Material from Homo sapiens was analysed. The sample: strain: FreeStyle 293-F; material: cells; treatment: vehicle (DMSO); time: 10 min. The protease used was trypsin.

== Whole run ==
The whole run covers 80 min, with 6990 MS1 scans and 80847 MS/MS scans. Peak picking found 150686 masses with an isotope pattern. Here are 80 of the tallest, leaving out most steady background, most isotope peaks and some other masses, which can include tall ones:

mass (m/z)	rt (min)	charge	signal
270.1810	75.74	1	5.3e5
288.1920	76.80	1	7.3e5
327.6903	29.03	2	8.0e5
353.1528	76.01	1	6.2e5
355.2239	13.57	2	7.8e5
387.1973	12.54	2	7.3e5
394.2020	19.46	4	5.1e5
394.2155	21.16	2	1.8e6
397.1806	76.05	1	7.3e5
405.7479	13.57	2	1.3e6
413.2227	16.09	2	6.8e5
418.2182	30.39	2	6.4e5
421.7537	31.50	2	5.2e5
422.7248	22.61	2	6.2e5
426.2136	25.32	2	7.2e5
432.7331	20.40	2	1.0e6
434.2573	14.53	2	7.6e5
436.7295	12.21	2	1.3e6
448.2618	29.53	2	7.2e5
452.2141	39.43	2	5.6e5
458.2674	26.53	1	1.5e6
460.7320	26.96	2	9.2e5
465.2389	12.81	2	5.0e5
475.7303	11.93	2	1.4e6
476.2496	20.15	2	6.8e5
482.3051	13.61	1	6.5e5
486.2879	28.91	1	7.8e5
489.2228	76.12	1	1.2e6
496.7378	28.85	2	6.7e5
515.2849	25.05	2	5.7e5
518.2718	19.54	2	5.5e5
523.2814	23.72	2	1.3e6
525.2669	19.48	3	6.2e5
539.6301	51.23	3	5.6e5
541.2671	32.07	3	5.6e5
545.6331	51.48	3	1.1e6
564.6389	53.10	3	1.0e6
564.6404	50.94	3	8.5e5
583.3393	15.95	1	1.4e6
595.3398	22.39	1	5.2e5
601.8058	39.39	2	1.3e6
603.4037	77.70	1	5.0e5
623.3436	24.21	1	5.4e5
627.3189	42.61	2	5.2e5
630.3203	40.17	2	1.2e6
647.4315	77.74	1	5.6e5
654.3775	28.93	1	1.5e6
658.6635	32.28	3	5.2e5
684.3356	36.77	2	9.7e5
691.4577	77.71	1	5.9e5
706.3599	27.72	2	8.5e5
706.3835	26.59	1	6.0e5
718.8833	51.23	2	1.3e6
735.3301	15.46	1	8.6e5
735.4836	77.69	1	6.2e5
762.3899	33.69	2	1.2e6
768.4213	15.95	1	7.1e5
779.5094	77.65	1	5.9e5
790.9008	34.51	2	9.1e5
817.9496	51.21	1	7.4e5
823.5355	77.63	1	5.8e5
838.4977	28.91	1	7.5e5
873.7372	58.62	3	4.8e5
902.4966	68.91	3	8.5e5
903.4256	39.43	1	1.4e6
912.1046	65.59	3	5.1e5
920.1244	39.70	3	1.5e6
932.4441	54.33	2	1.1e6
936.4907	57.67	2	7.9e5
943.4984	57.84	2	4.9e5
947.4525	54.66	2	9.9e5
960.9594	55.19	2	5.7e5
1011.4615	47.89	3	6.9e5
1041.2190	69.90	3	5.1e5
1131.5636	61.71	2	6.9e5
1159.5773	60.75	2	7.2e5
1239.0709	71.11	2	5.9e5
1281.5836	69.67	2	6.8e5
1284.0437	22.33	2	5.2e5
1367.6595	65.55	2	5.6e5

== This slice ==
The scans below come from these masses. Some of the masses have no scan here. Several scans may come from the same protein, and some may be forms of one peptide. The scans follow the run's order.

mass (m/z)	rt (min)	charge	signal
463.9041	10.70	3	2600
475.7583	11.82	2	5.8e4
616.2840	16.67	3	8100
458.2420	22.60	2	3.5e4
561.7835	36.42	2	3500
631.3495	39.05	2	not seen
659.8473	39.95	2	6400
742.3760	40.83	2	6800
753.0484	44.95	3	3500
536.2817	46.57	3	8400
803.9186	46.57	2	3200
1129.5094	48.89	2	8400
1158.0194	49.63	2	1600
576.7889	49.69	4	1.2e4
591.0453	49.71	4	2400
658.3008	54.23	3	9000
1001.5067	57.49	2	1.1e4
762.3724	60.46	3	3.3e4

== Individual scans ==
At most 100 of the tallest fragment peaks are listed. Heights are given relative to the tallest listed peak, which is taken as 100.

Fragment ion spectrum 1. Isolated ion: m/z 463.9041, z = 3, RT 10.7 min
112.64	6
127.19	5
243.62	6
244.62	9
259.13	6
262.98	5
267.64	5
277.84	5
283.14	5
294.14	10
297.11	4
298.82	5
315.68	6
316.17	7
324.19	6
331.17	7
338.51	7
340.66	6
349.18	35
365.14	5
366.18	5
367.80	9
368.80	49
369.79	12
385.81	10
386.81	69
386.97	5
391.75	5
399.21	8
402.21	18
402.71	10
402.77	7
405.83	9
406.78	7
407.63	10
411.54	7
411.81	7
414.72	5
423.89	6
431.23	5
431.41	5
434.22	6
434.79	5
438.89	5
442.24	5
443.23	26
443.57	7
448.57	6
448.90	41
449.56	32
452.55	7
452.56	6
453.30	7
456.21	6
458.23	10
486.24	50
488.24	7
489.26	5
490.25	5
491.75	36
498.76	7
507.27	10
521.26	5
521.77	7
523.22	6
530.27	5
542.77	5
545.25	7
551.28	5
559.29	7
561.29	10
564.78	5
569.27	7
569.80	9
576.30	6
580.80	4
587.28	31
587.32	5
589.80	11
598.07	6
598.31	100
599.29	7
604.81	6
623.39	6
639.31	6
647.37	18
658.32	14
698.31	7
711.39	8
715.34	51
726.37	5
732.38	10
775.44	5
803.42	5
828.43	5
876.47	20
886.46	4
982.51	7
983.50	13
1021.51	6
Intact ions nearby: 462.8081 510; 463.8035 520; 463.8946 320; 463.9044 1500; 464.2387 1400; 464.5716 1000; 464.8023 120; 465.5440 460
First choice: ATGANATPLDFPSK [0.50]
Peak assignments: 283.14 b4-18, 402.21 y7^2, 458.23 p-17^3, 486.24 b6, 569.27 b7-18, 580.80 y11^2, 587.28 b7, 803.42 y7, 886.46 y8-18

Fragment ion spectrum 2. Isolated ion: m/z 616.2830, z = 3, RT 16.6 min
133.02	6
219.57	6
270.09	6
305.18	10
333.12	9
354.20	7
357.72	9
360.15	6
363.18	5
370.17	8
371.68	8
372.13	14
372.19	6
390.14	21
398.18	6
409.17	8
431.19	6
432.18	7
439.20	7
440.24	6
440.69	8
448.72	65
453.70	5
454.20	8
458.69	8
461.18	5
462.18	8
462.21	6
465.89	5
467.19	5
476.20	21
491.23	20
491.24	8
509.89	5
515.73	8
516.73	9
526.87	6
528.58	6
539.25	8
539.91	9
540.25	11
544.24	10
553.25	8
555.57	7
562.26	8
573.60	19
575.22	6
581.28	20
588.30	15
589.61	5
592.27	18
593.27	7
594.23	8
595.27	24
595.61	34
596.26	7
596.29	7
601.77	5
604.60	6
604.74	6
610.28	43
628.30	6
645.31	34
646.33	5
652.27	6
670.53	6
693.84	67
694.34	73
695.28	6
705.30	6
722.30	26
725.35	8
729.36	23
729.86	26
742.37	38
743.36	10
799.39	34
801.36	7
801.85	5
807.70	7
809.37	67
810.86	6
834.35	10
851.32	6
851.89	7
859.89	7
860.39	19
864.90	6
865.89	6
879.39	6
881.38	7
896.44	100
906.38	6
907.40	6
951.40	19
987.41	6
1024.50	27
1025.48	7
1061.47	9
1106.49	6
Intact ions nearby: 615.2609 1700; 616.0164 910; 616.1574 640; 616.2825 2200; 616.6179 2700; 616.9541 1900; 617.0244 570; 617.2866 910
First choice: (cam)-ATC(cam)APQHGAPGPGPADASK [0.70]
Peak assignments: 305.18 y3, 333.12 internal-TC(cam)A, 363.18 y8-17^2, 371.68 y8^2, 372.13 b3-18, 390.14 b3, 432.18 b8-17^2, 440.69 b8^2, 448.72 y10^2, 461.18 b4, 467.19 b9-18^2, 476.20 b9^2, 491.23 internal-PQHGA, 491.24 y5, 515.73 b10-18^2, 539.91 y17^3, 544.24 b11-18^2, 553.25 b11^2, 573.60 y18^3, 581.28 y13^2, 588.30 y6, 593.27 b12-17^2, 601.77 b12^2, 610.28 p-18^3, 628.30 y7-17, 645.31 y14^2, 693.84 y15^2, 694.34 y15^2 isotope, 725.35 y8-17, 729.36 y16^2, 729.86 y16^2 isotope, 742.37 y8, 799.39 y9, 809.37 y17^2, 859.89 y18^2, 896.44 y10, 951.40 b9, 1024.50 y12

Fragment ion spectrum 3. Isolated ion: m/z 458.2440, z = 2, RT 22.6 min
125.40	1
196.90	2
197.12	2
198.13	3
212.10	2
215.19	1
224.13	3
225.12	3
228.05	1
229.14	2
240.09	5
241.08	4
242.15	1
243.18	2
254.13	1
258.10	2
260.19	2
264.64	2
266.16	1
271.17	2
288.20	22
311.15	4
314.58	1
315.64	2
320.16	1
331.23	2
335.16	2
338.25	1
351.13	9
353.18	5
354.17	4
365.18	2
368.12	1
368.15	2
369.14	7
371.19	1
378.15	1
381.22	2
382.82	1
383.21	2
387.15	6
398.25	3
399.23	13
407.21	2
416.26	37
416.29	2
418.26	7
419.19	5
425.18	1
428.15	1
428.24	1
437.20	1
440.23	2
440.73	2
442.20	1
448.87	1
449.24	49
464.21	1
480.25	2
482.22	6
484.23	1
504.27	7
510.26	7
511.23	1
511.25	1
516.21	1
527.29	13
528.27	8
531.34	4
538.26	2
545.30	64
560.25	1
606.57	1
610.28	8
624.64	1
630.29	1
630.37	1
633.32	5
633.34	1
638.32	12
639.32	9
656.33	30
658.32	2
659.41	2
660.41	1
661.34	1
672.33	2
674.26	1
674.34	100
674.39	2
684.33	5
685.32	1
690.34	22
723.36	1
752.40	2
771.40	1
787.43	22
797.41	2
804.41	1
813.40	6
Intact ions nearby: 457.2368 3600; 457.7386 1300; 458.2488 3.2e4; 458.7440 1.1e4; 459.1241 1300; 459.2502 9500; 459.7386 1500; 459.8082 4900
First choice: QLEEQLR [0.85]
Peak assignments: 225.12 b2-17, 242.15 b2, 258.10 internal-EQ, 264.64 y4-17^2, 271.17 y2-17, 288.20 y2, 353.18 b3-18, 369.14 internal-EEQ-18, 371.19 b3, 387.15 internal-EEQ, 398.25 y3-18, 399.23 y3-17, 416.26 y3, 449.24 p-18^2, 482.22 b4-18, 527.29 y4-18, 528.27 y4-17, 545.30 y4, 610.28 b5-18, 656.33 y5-18, 674.34 y5, 723.36 b6-18, 787.43 y6

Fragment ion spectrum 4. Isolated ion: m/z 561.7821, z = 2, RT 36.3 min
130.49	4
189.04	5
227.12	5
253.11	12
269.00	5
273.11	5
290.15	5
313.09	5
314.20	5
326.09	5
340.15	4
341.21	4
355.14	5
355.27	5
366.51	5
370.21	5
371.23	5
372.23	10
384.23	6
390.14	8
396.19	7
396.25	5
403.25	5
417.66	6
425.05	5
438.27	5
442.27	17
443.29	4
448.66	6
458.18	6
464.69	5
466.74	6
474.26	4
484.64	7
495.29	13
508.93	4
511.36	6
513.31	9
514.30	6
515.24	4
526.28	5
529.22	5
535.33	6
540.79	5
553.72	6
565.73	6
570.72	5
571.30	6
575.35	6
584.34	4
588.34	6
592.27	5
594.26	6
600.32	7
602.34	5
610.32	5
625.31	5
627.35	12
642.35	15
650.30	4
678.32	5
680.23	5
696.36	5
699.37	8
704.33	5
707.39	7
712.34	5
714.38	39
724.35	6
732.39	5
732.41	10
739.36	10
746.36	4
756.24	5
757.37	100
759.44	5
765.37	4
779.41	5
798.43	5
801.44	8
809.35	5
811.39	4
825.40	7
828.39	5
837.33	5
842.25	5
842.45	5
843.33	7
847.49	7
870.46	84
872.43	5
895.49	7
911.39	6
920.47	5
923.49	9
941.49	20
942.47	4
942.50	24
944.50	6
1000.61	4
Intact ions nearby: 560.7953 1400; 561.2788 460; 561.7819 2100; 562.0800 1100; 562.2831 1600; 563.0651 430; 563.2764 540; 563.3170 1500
First choice: KLEAAEDIAY [0.99]
Peak assignments: 253.11 y2, 371.23 b3, 442.27 b4, 495.29 b5-18, 513.31 b5, 592.27 y5-18, 625.31 b6-17, 642.35 b6, 739.36 b7-18, 757.37 b7, 870.46 b8, 923.49 b9-18, 941.49 b9

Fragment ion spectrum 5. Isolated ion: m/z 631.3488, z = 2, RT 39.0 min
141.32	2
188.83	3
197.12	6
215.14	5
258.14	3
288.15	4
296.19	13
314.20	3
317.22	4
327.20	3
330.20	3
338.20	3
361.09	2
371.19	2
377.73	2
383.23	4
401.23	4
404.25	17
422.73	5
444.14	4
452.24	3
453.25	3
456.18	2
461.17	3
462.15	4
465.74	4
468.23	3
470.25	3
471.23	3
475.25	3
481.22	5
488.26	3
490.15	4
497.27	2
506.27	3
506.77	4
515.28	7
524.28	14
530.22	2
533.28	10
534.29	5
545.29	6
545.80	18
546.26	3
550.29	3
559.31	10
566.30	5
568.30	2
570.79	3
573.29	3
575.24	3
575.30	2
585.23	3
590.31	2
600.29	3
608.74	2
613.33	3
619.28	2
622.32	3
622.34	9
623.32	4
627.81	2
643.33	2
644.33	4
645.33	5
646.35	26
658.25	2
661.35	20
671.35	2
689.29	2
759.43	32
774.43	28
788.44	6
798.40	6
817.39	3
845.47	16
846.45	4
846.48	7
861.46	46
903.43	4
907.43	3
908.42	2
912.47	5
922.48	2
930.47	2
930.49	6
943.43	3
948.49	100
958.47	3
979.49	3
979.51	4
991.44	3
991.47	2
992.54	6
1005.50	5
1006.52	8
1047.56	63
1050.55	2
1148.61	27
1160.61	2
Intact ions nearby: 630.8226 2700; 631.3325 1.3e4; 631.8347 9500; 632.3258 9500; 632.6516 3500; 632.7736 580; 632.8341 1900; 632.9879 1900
First choice: LTVSSLQESGLK [0.99]
Peak assignments: 197.12 b2-18, 215.14 b2, 258.14 internal-SGL, 288.15 internal-TVS, 296.19 b3-18, 314.20 b3, 317.22 y3, 371.19 internal-LQE, 383.23 b4-18, 401.23 b4, 404.25 y4, 422.73 y8-17^2, 465.74 y9-18^2, 470.25 b5-18, 488.26 b5, 515.28 y5-18, 524.28 y10^2, 533.28 y5, 566.30 y11-17^2, 622.34 p-18^2, 643.33 y6-18, 644.33 y6-17, 661.35 y6, 774.43 y7, 861.46 y8, 930.49 y9-18, 948.49 y9, 1047.56 y10, 1148.61 y11

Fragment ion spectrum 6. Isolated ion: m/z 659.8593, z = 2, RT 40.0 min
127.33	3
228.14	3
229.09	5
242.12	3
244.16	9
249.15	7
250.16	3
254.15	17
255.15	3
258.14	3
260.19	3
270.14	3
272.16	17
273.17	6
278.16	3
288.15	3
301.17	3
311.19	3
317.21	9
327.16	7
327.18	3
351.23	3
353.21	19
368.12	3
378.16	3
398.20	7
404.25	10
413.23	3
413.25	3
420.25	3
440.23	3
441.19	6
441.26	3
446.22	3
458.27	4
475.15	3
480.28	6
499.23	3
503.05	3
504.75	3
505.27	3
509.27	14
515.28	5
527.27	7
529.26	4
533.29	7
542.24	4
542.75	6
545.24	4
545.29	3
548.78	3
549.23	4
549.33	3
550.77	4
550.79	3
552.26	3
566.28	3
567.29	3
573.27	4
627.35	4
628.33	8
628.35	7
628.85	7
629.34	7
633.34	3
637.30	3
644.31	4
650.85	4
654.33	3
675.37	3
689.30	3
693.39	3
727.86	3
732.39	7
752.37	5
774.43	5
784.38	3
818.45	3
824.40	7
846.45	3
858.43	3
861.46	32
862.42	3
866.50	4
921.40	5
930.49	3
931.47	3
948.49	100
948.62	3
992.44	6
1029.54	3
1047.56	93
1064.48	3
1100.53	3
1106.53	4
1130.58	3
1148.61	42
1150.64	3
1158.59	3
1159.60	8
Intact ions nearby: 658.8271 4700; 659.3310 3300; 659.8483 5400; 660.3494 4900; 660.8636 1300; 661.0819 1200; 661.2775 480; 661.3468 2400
Relative to scan 5, this peptide measures about 57.02 Da heavier. Shared peaks include that scan's y3, y4, y5, y7, y8, y9, y10 and y11. Shifted by that mass: that scan's b2 to 272.16, b4 to 458.27.
First choice: (cam)-LTVSSLQESGLK [0.80]
Peak assignments: 244.16 a2, 254.15 b2-18, 272.16 b2, 317.21 y3, 353.21 b3-18, 404.25 y4, 458.27 b4, 515.28 y5-18, 527.27 b5-18, 533.29 y5, 545.29 b5, 644.31 y6-17, 650.85 p-18^2, 774.43 y7, 861.46 y8, 930.49 y9-18, 931.47 y9-17, 948.49 y9, 1029.54 y10-18, 1047.56 y10, 1148.61 y11

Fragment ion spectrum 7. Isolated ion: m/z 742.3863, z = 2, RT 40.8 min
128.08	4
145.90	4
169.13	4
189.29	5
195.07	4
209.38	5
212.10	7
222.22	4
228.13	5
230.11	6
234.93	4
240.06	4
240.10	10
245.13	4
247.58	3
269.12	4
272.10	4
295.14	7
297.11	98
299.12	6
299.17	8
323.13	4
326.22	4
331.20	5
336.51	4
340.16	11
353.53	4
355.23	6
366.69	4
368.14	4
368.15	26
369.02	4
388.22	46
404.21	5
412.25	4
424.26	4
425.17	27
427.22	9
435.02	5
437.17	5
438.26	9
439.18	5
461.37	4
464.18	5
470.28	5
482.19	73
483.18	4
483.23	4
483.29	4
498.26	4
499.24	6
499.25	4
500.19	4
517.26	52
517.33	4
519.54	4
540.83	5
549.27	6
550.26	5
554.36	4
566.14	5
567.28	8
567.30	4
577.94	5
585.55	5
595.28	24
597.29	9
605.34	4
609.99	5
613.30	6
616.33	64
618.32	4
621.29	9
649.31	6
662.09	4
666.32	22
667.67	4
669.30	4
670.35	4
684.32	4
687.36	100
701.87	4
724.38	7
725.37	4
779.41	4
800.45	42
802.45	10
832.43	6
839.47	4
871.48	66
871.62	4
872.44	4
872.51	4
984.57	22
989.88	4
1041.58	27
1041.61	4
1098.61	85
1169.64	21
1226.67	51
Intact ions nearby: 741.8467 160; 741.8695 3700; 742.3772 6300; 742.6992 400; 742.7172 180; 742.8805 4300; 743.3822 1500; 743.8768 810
First choice: E(cam)AGAGGLAIAVEGPSK [0.35]; or (cam)-EAGAGGLAIAVEGPSK [0.05]
The doubt is over which residue is modified.
Peak assignments (top candidate): 230.11 a2, 240.10 b2-18, 297.11 b3-18, 331.20 y3, 355.23 internal-GLAI, 368.15 b4-18, 388.22 y4, 425.17 b5-18, 482.19 b6-18, 499.25 y5-18, 517.26 y5, 595.28 b7-18, 613.30 b7, 616.33 y6, 666.32 b8-18, 670.35 y7-17, 684.32 b8, 687.36 y7, 779.41 b9-18, 800.45 y8, 871.48 y9, 984.57 y10, 1041.58 y11, 1098.61 y12, 1169.64 y13, 1226.67 y14

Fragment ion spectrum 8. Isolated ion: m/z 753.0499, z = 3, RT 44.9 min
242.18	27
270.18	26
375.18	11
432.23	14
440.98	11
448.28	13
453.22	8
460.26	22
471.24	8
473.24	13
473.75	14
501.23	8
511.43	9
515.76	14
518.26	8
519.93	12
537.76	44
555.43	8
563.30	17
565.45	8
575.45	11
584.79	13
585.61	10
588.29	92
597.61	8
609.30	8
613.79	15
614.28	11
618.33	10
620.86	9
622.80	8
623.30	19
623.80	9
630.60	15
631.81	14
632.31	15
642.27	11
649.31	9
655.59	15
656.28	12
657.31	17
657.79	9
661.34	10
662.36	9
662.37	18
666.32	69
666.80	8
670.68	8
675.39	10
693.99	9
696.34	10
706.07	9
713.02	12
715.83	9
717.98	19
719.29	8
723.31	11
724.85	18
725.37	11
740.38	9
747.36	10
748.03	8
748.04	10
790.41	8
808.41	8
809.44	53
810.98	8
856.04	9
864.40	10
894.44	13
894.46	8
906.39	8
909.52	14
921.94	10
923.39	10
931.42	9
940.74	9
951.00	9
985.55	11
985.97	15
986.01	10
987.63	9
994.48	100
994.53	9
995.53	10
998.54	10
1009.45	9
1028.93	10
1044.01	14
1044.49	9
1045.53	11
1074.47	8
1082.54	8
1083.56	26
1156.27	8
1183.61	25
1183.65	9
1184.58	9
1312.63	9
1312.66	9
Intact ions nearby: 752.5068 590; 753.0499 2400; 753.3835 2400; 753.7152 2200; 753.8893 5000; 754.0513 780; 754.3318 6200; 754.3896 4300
First choice: (cam)-LVSNHSLHETSSVFVDSLTK [0.80]
Peak assignments: 242.18 a2, 270.18 b2, 375.18 internal-TSSV, 448.28 y4, 473.24 b8^2, 473.75 b8^2 isotope, 537.76 b9^2, 563.30 y5, 588.29 b10^2, 622.80 b11-18^2, 623.30 b11-17^2, 631.81 b11^2, 662.37 y6, 666.32 b12-18^2, 666.80 b12-17^2, 724.85 b13^2, 725.37 y13^2, 790.41 b7-18, 808.41 b7, 809.44 y7, 985.97 y18-17^2, 994.48 y18^2, 995.53 y9, 1044.01 y19^2, 1183.61 y11, 1312.66 y12

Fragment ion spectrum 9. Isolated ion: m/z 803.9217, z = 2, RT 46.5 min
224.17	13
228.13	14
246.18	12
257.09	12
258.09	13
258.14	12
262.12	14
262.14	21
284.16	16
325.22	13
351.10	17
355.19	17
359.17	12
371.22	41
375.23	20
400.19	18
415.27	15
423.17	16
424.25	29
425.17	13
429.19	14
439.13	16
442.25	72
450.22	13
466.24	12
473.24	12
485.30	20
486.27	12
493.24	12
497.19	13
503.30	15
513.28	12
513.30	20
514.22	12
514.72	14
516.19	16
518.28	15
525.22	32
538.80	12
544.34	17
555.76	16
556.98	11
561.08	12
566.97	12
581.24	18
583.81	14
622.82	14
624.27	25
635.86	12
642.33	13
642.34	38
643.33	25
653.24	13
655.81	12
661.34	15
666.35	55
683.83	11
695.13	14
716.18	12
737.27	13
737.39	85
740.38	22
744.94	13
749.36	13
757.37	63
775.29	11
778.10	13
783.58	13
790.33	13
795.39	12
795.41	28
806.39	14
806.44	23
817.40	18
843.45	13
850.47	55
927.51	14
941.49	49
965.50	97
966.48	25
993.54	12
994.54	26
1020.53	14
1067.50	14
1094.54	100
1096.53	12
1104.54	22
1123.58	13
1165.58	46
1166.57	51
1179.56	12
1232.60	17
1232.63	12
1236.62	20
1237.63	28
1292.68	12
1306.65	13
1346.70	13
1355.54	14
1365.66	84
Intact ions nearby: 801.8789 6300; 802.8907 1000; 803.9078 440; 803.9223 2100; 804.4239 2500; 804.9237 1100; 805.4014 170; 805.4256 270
Relative to scan 4, the neutral mass is about 484.28 Da heavier. The peaks in common include scan 4's b5, b6, b7 and b9. Moved by the same mass: scan 4's y2 to 737.39 (y6 here).
First choice: KLEAAEDIAYQLSR [0.99]
Peak assignments: 371.22 b3, 375.23 y3, 424.25 b4-18, 486.27 y4-17, 503.30 y4, 513.30 b5, 642.34 b6, 666.35 y5, 737.39 y6, 757.37 b7, 795.41 p-17^2, 850.47 y7, 941.49 b9, 965.50 y8, 1094.54 y9, 1104.54 b10, 1165.58 y10, 1232.63 b11, 1236.62 y11, 1237.63 y11 isotope, 1365.66 y12

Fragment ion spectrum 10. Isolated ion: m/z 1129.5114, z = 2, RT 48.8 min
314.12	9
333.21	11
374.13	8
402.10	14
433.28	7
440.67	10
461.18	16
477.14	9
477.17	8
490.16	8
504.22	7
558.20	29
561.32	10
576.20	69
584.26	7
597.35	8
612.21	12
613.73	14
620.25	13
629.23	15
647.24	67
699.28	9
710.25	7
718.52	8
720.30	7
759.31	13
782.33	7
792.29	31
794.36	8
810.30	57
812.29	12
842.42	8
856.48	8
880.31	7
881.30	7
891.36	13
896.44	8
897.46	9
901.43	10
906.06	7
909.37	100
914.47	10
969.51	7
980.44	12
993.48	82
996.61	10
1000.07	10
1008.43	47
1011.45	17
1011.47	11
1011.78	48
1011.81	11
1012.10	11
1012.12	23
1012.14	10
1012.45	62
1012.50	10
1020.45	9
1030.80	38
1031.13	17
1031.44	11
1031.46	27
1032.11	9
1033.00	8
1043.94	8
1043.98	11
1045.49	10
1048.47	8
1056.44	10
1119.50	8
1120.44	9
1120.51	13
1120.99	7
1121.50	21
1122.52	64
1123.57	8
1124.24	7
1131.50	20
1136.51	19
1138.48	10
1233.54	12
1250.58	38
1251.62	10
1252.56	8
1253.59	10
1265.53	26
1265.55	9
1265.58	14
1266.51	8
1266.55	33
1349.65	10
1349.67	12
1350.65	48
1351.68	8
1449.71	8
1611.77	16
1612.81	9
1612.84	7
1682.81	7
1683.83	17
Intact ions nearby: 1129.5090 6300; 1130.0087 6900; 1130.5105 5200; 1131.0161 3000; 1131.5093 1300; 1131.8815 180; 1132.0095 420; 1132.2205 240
First choice: DGSC(cam)GVAYVVQEPGDYEVSVK [0.99]
Peak assignments: 333.21 y3, 402.10 b4-18, 477.14 b5, 558.20 b6-18, 561.32 y5, 576.20 b6, 629.23 b7-18, 647.24 b7, 792.29 b8-18, 810.30 b8, 891.36 b9-18, 896.44 y8, 909.37 b9, 980.44 a10, 993.48 y9, 1008.43 b10, 1119.50 b11-17, 1120.51 p-18^2, 1120.99 p-17^2, 1122.52 y10, 1136.51 b11, 1233.54 y11-17, 1250.58 y11, 1265.55 b12, 1349.65 y12, 1611.77 y14, 1682.81 y15

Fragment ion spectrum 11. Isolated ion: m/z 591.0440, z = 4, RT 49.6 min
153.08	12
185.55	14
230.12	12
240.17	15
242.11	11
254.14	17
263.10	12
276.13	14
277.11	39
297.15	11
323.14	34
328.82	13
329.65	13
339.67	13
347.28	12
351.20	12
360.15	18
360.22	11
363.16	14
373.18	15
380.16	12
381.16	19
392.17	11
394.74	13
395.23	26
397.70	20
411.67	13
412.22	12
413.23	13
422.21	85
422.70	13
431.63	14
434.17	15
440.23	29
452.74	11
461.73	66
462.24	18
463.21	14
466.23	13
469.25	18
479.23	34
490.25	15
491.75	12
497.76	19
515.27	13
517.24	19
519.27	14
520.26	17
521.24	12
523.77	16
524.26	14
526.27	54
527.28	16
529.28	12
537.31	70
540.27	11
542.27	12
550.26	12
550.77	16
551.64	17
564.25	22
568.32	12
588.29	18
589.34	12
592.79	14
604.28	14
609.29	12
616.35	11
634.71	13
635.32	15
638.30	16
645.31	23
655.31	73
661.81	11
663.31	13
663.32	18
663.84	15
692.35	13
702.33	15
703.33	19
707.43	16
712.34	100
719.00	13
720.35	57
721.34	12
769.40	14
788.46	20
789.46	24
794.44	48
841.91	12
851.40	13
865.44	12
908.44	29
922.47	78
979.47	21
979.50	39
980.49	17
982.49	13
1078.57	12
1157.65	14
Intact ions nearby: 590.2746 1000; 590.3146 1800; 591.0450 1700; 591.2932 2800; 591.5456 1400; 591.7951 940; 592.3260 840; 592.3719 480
First choice: GQHVPGSPFQFTVGPLGEGGAH(cam)K [0.65]
Peak assignments: 323.14 b3, 412.22 y3, 422.21 b4, 452.74 y9-18^2, 461.73 y9^2, 462.24 internal-QHVP, 469.25 y4, 490.25 y10^2, 519.27 b5, 520.26 internal-PFQF, 526.27 y5, 638.30 y6-17, 645.31 b7-18, 655.31 y6, 663.32 b7, 663.84 y13^2, 712.34 y7, 720.35 b14^2, 922.47 y9, 979.50 y10, 1078.57 y11

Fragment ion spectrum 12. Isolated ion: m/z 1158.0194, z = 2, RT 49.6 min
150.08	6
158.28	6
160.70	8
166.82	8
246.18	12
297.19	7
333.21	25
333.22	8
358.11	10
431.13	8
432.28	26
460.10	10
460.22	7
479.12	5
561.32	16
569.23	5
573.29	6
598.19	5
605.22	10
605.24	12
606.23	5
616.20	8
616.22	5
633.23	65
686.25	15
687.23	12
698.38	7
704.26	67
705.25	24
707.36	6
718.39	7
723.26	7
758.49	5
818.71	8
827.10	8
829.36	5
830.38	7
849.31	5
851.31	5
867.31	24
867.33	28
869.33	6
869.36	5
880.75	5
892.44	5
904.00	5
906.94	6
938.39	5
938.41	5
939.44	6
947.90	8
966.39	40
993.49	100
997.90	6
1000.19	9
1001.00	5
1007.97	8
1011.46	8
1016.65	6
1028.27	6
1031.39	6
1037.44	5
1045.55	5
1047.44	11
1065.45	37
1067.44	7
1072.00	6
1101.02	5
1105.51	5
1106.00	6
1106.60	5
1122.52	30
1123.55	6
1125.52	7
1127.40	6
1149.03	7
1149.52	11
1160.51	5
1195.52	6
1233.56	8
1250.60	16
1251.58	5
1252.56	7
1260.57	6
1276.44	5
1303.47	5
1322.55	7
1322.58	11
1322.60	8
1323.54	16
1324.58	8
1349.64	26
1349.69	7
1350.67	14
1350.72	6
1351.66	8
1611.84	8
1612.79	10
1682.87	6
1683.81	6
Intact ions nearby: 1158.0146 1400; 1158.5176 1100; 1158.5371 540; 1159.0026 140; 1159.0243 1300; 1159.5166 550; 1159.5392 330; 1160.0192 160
Relative to scan 10, this peptide measures about 57.02 Da heavier. Shared peaks include that scan's y5, y9, y10, y11 and y12. Shifted by that mass: that scan's b6 to 633.23, b7 to 704.26, b8 to 867.33, b9 to 966.39, b10 to 1065.45.
First choice: (cam)-DGSC(cam)GVAYVVQEPGDYEVSVK [0.55]
Peak assignments: 246.18 y2, 333.22 y3, 432.28 y4, 561.32 y5, 633.23 b6, 686.25 b7-18, 704.26 b7, 707.36 y6-17, 849.31 b8-18, 867.33 b8, 966.39 b9, 993.49 y9, 1047.44 b10-18, 1065.45 b10, 1072.00 y20^2, 1105.51 y10-17, 1122.52 y10, 1149.03 p-18^2, 1149.52 p-17^2, 1233.56 y11-17, 1250.60 y11, 1322.58 b12, 1349.64 y12

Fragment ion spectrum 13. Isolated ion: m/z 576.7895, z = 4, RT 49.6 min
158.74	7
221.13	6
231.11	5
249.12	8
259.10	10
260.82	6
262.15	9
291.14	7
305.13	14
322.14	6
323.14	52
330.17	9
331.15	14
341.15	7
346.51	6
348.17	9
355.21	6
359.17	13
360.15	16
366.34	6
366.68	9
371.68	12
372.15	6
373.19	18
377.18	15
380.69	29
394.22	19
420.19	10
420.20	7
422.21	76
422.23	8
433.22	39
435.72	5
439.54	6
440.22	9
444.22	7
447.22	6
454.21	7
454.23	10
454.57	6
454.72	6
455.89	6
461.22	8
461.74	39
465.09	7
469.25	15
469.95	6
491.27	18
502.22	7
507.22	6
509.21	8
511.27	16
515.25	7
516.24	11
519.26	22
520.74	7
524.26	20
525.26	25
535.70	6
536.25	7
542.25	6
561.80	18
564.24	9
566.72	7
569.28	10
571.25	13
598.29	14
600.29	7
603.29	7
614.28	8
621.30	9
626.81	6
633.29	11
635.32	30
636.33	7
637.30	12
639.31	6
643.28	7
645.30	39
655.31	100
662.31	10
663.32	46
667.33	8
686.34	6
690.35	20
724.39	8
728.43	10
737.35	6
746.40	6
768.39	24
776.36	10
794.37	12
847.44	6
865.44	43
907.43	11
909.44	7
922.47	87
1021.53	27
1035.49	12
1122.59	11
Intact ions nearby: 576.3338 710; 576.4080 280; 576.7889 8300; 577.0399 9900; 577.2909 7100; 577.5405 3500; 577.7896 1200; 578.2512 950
First choice: GQHVPGSPFQFTVGPLGEGGAHK [0.99]
Peak assignments: 305.13 b3-18, 323.14 b3, 355.21 y3, 359.17 internal-QFT-18, 371.68 b8-18^2, 377.18 internal-QFT, 380.69 b8^2, 394.22 y4-18, 422.21 b4, 433.22 y9^2, 454.23 b9^2, 461.74 y10^2, 469.25 y5, 491.27 a5, 511.27 y11^2, 519.26 b5, 561.80 y12^2, 598.29 y6, 614.28 internal-PGSPFQ, 621.30 internal-PFQFT, 626.81 y13-17^2, 633.29 b12-18^2, 635.32 y13^2, 637.30 y7-18, 645.30 b7-18, 655.31 y7, 663.32 b7, 690.35 y14-18^2, 768.39 y8, 847.44 y9-18, 865.44 y9, 907.43 b9, 909.44 b18-18^2, 922.47 y10, 1021.53 y11, 1035.49 b10, 1122.59 y12

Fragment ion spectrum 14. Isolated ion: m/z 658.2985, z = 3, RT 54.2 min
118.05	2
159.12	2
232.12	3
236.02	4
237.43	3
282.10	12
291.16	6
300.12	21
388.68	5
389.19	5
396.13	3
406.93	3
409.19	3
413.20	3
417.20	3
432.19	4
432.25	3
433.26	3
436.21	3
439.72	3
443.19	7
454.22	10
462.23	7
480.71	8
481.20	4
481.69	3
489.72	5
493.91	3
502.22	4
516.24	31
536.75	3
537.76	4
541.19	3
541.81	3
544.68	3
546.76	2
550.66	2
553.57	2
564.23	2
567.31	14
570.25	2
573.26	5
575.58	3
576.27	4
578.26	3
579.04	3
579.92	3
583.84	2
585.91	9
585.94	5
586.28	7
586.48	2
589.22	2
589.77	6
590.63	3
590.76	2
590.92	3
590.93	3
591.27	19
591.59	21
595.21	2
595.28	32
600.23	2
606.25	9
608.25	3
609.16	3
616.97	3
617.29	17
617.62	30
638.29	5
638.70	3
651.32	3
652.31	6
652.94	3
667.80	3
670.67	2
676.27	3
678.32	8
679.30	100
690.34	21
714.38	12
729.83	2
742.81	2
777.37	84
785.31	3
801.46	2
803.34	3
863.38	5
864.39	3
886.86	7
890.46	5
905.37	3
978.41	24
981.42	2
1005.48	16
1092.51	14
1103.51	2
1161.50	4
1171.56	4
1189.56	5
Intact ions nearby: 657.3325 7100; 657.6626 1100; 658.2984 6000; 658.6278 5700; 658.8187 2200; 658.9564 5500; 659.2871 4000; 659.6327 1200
First choice: unidentified

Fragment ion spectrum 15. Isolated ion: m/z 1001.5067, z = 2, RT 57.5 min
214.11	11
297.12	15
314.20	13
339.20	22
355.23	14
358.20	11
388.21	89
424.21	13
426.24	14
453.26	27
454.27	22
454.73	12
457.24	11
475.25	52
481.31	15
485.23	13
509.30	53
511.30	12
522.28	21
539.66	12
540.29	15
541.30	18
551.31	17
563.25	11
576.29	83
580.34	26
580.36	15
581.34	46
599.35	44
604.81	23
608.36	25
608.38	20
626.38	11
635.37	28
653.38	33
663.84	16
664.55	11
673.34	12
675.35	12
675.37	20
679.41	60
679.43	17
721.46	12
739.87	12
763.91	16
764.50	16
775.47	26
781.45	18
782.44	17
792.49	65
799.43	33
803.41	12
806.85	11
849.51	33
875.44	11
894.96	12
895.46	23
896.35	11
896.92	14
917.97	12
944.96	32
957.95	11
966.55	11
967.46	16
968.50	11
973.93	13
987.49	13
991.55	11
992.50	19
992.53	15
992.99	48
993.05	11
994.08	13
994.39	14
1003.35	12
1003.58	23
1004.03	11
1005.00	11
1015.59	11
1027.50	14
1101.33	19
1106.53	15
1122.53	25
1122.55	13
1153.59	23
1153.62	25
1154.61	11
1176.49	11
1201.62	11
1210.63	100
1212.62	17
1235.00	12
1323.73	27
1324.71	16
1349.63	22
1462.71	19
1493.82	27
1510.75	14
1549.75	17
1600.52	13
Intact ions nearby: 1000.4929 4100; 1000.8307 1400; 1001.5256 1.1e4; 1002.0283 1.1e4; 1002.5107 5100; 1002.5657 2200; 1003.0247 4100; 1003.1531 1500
First choice: IPEISIQDMTAQVTSPSGK [0.99]
Peak assignments: 314.20 internal-ISI, 388.21 y4, 453.26 b4, 457.24 y5-18, 475.25 y5, 522.28 b5-18, 540.29 b5, 576.29 y6, 635.37 b6-18, 653.38 b6, 675.37 y7, 781.45 b7, 803.41 y8, 944.96 y18^2, 992.50 p-18^2, 992.99 p-17^2, 1027.50 b9, 1106.53 y11, 1349.63 y13, 1462.71 y14, 1510.75 b14-17, 1549.75 y15

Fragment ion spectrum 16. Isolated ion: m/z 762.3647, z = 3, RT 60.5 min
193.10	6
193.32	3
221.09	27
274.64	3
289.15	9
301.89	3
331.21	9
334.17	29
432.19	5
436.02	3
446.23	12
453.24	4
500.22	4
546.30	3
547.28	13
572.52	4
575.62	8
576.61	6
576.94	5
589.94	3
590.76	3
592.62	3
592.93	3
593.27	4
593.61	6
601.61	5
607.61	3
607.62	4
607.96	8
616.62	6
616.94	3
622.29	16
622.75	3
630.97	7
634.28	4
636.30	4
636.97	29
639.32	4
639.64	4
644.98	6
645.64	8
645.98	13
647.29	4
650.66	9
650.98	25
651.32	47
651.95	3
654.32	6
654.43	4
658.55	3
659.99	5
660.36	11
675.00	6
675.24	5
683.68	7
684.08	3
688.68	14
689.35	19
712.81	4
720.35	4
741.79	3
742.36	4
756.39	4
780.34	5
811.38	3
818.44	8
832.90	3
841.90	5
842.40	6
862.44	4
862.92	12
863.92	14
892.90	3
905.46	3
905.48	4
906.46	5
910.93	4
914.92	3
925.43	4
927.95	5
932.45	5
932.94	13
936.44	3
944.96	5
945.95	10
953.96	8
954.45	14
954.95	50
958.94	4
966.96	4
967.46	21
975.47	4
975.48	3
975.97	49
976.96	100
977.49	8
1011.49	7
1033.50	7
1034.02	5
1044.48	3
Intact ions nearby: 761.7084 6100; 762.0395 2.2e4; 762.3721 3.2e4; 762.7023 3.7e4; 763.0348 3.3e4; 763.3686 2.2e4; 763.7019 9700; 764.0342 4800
First choice: none found

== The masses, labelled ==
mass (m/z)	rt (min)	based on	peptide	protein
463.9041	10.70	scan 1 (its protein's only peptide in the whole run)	ATGANATPLDFPSK (uncertain)	SF1, if the peptide is right (rests on one peptide)
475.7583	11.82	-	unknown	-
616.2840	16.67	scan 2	(cam)-ATC(cam)APQHGAPGPGPADASK (uncertain)	FLNA, if the peptide is right
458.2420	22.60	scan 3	QLEEQLR	-
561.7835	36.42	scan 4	KLEAAEDIAY	PHB1
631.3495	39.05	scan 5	LTVSSLQESGLK	FLNA
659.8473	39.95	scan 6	(cam)-LTVSSLQESGLK (uncertain)	FLNA, if the peptide is right
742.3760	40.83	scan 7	E(cam)AGAGGLAIAVEGPSK (only a guess)	FLNA, if the peptide is right
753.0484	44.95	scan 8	(cam)-LVSNHSLHETSSVFVDSLTK (uncertain)	FLNA, if the peptide is right
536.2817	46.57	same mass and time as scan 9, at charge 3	KLEAAEDIAYQLSR	PHB1
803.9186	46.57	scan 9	KLEAAEDIAYQLSR	PHB1
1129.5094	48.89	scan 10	DGSC(cam)GVAYVVQEPGDYEVSVK	FLNA
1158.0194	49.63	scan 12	(cam)-DGSC(cam)GVAYVVQEPGDYEVSVK (uncertain)	FLNA, if the peptide is right
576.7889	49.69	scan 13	GQHVPGSPFQFTVGPLGEGGAHK	FLNA (or a close relative)
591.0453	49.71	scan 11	GQHVPGSPFQFTVGPLGEGGAH(cam)K (uncertain)	FLNA (or a close relative), if the peptide is right
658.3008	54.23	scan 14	unknown	-
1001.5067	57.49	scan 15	IPEISIQDMTAQVTSPSGK	FLNA
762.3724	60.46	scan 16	unknown	-

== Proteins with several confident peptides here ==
- Scans 4 and 9: 2 peptides of Prohibitin 1 (PHB1, P35232). These scans cover residues 240-253 of its 272 residues.
- Scans 5, 10, 13 and 15: 4 peptides of Filamin-A (FLNA, P21333). These scans cover residues 2166-2184, 2218-2240, 2290-2310 and 2335-2346 of its 2647 residues. 1 of the peptides could also come from a close relative. Scans 2, 6, 7, 8, 11 and 12 may belong here too.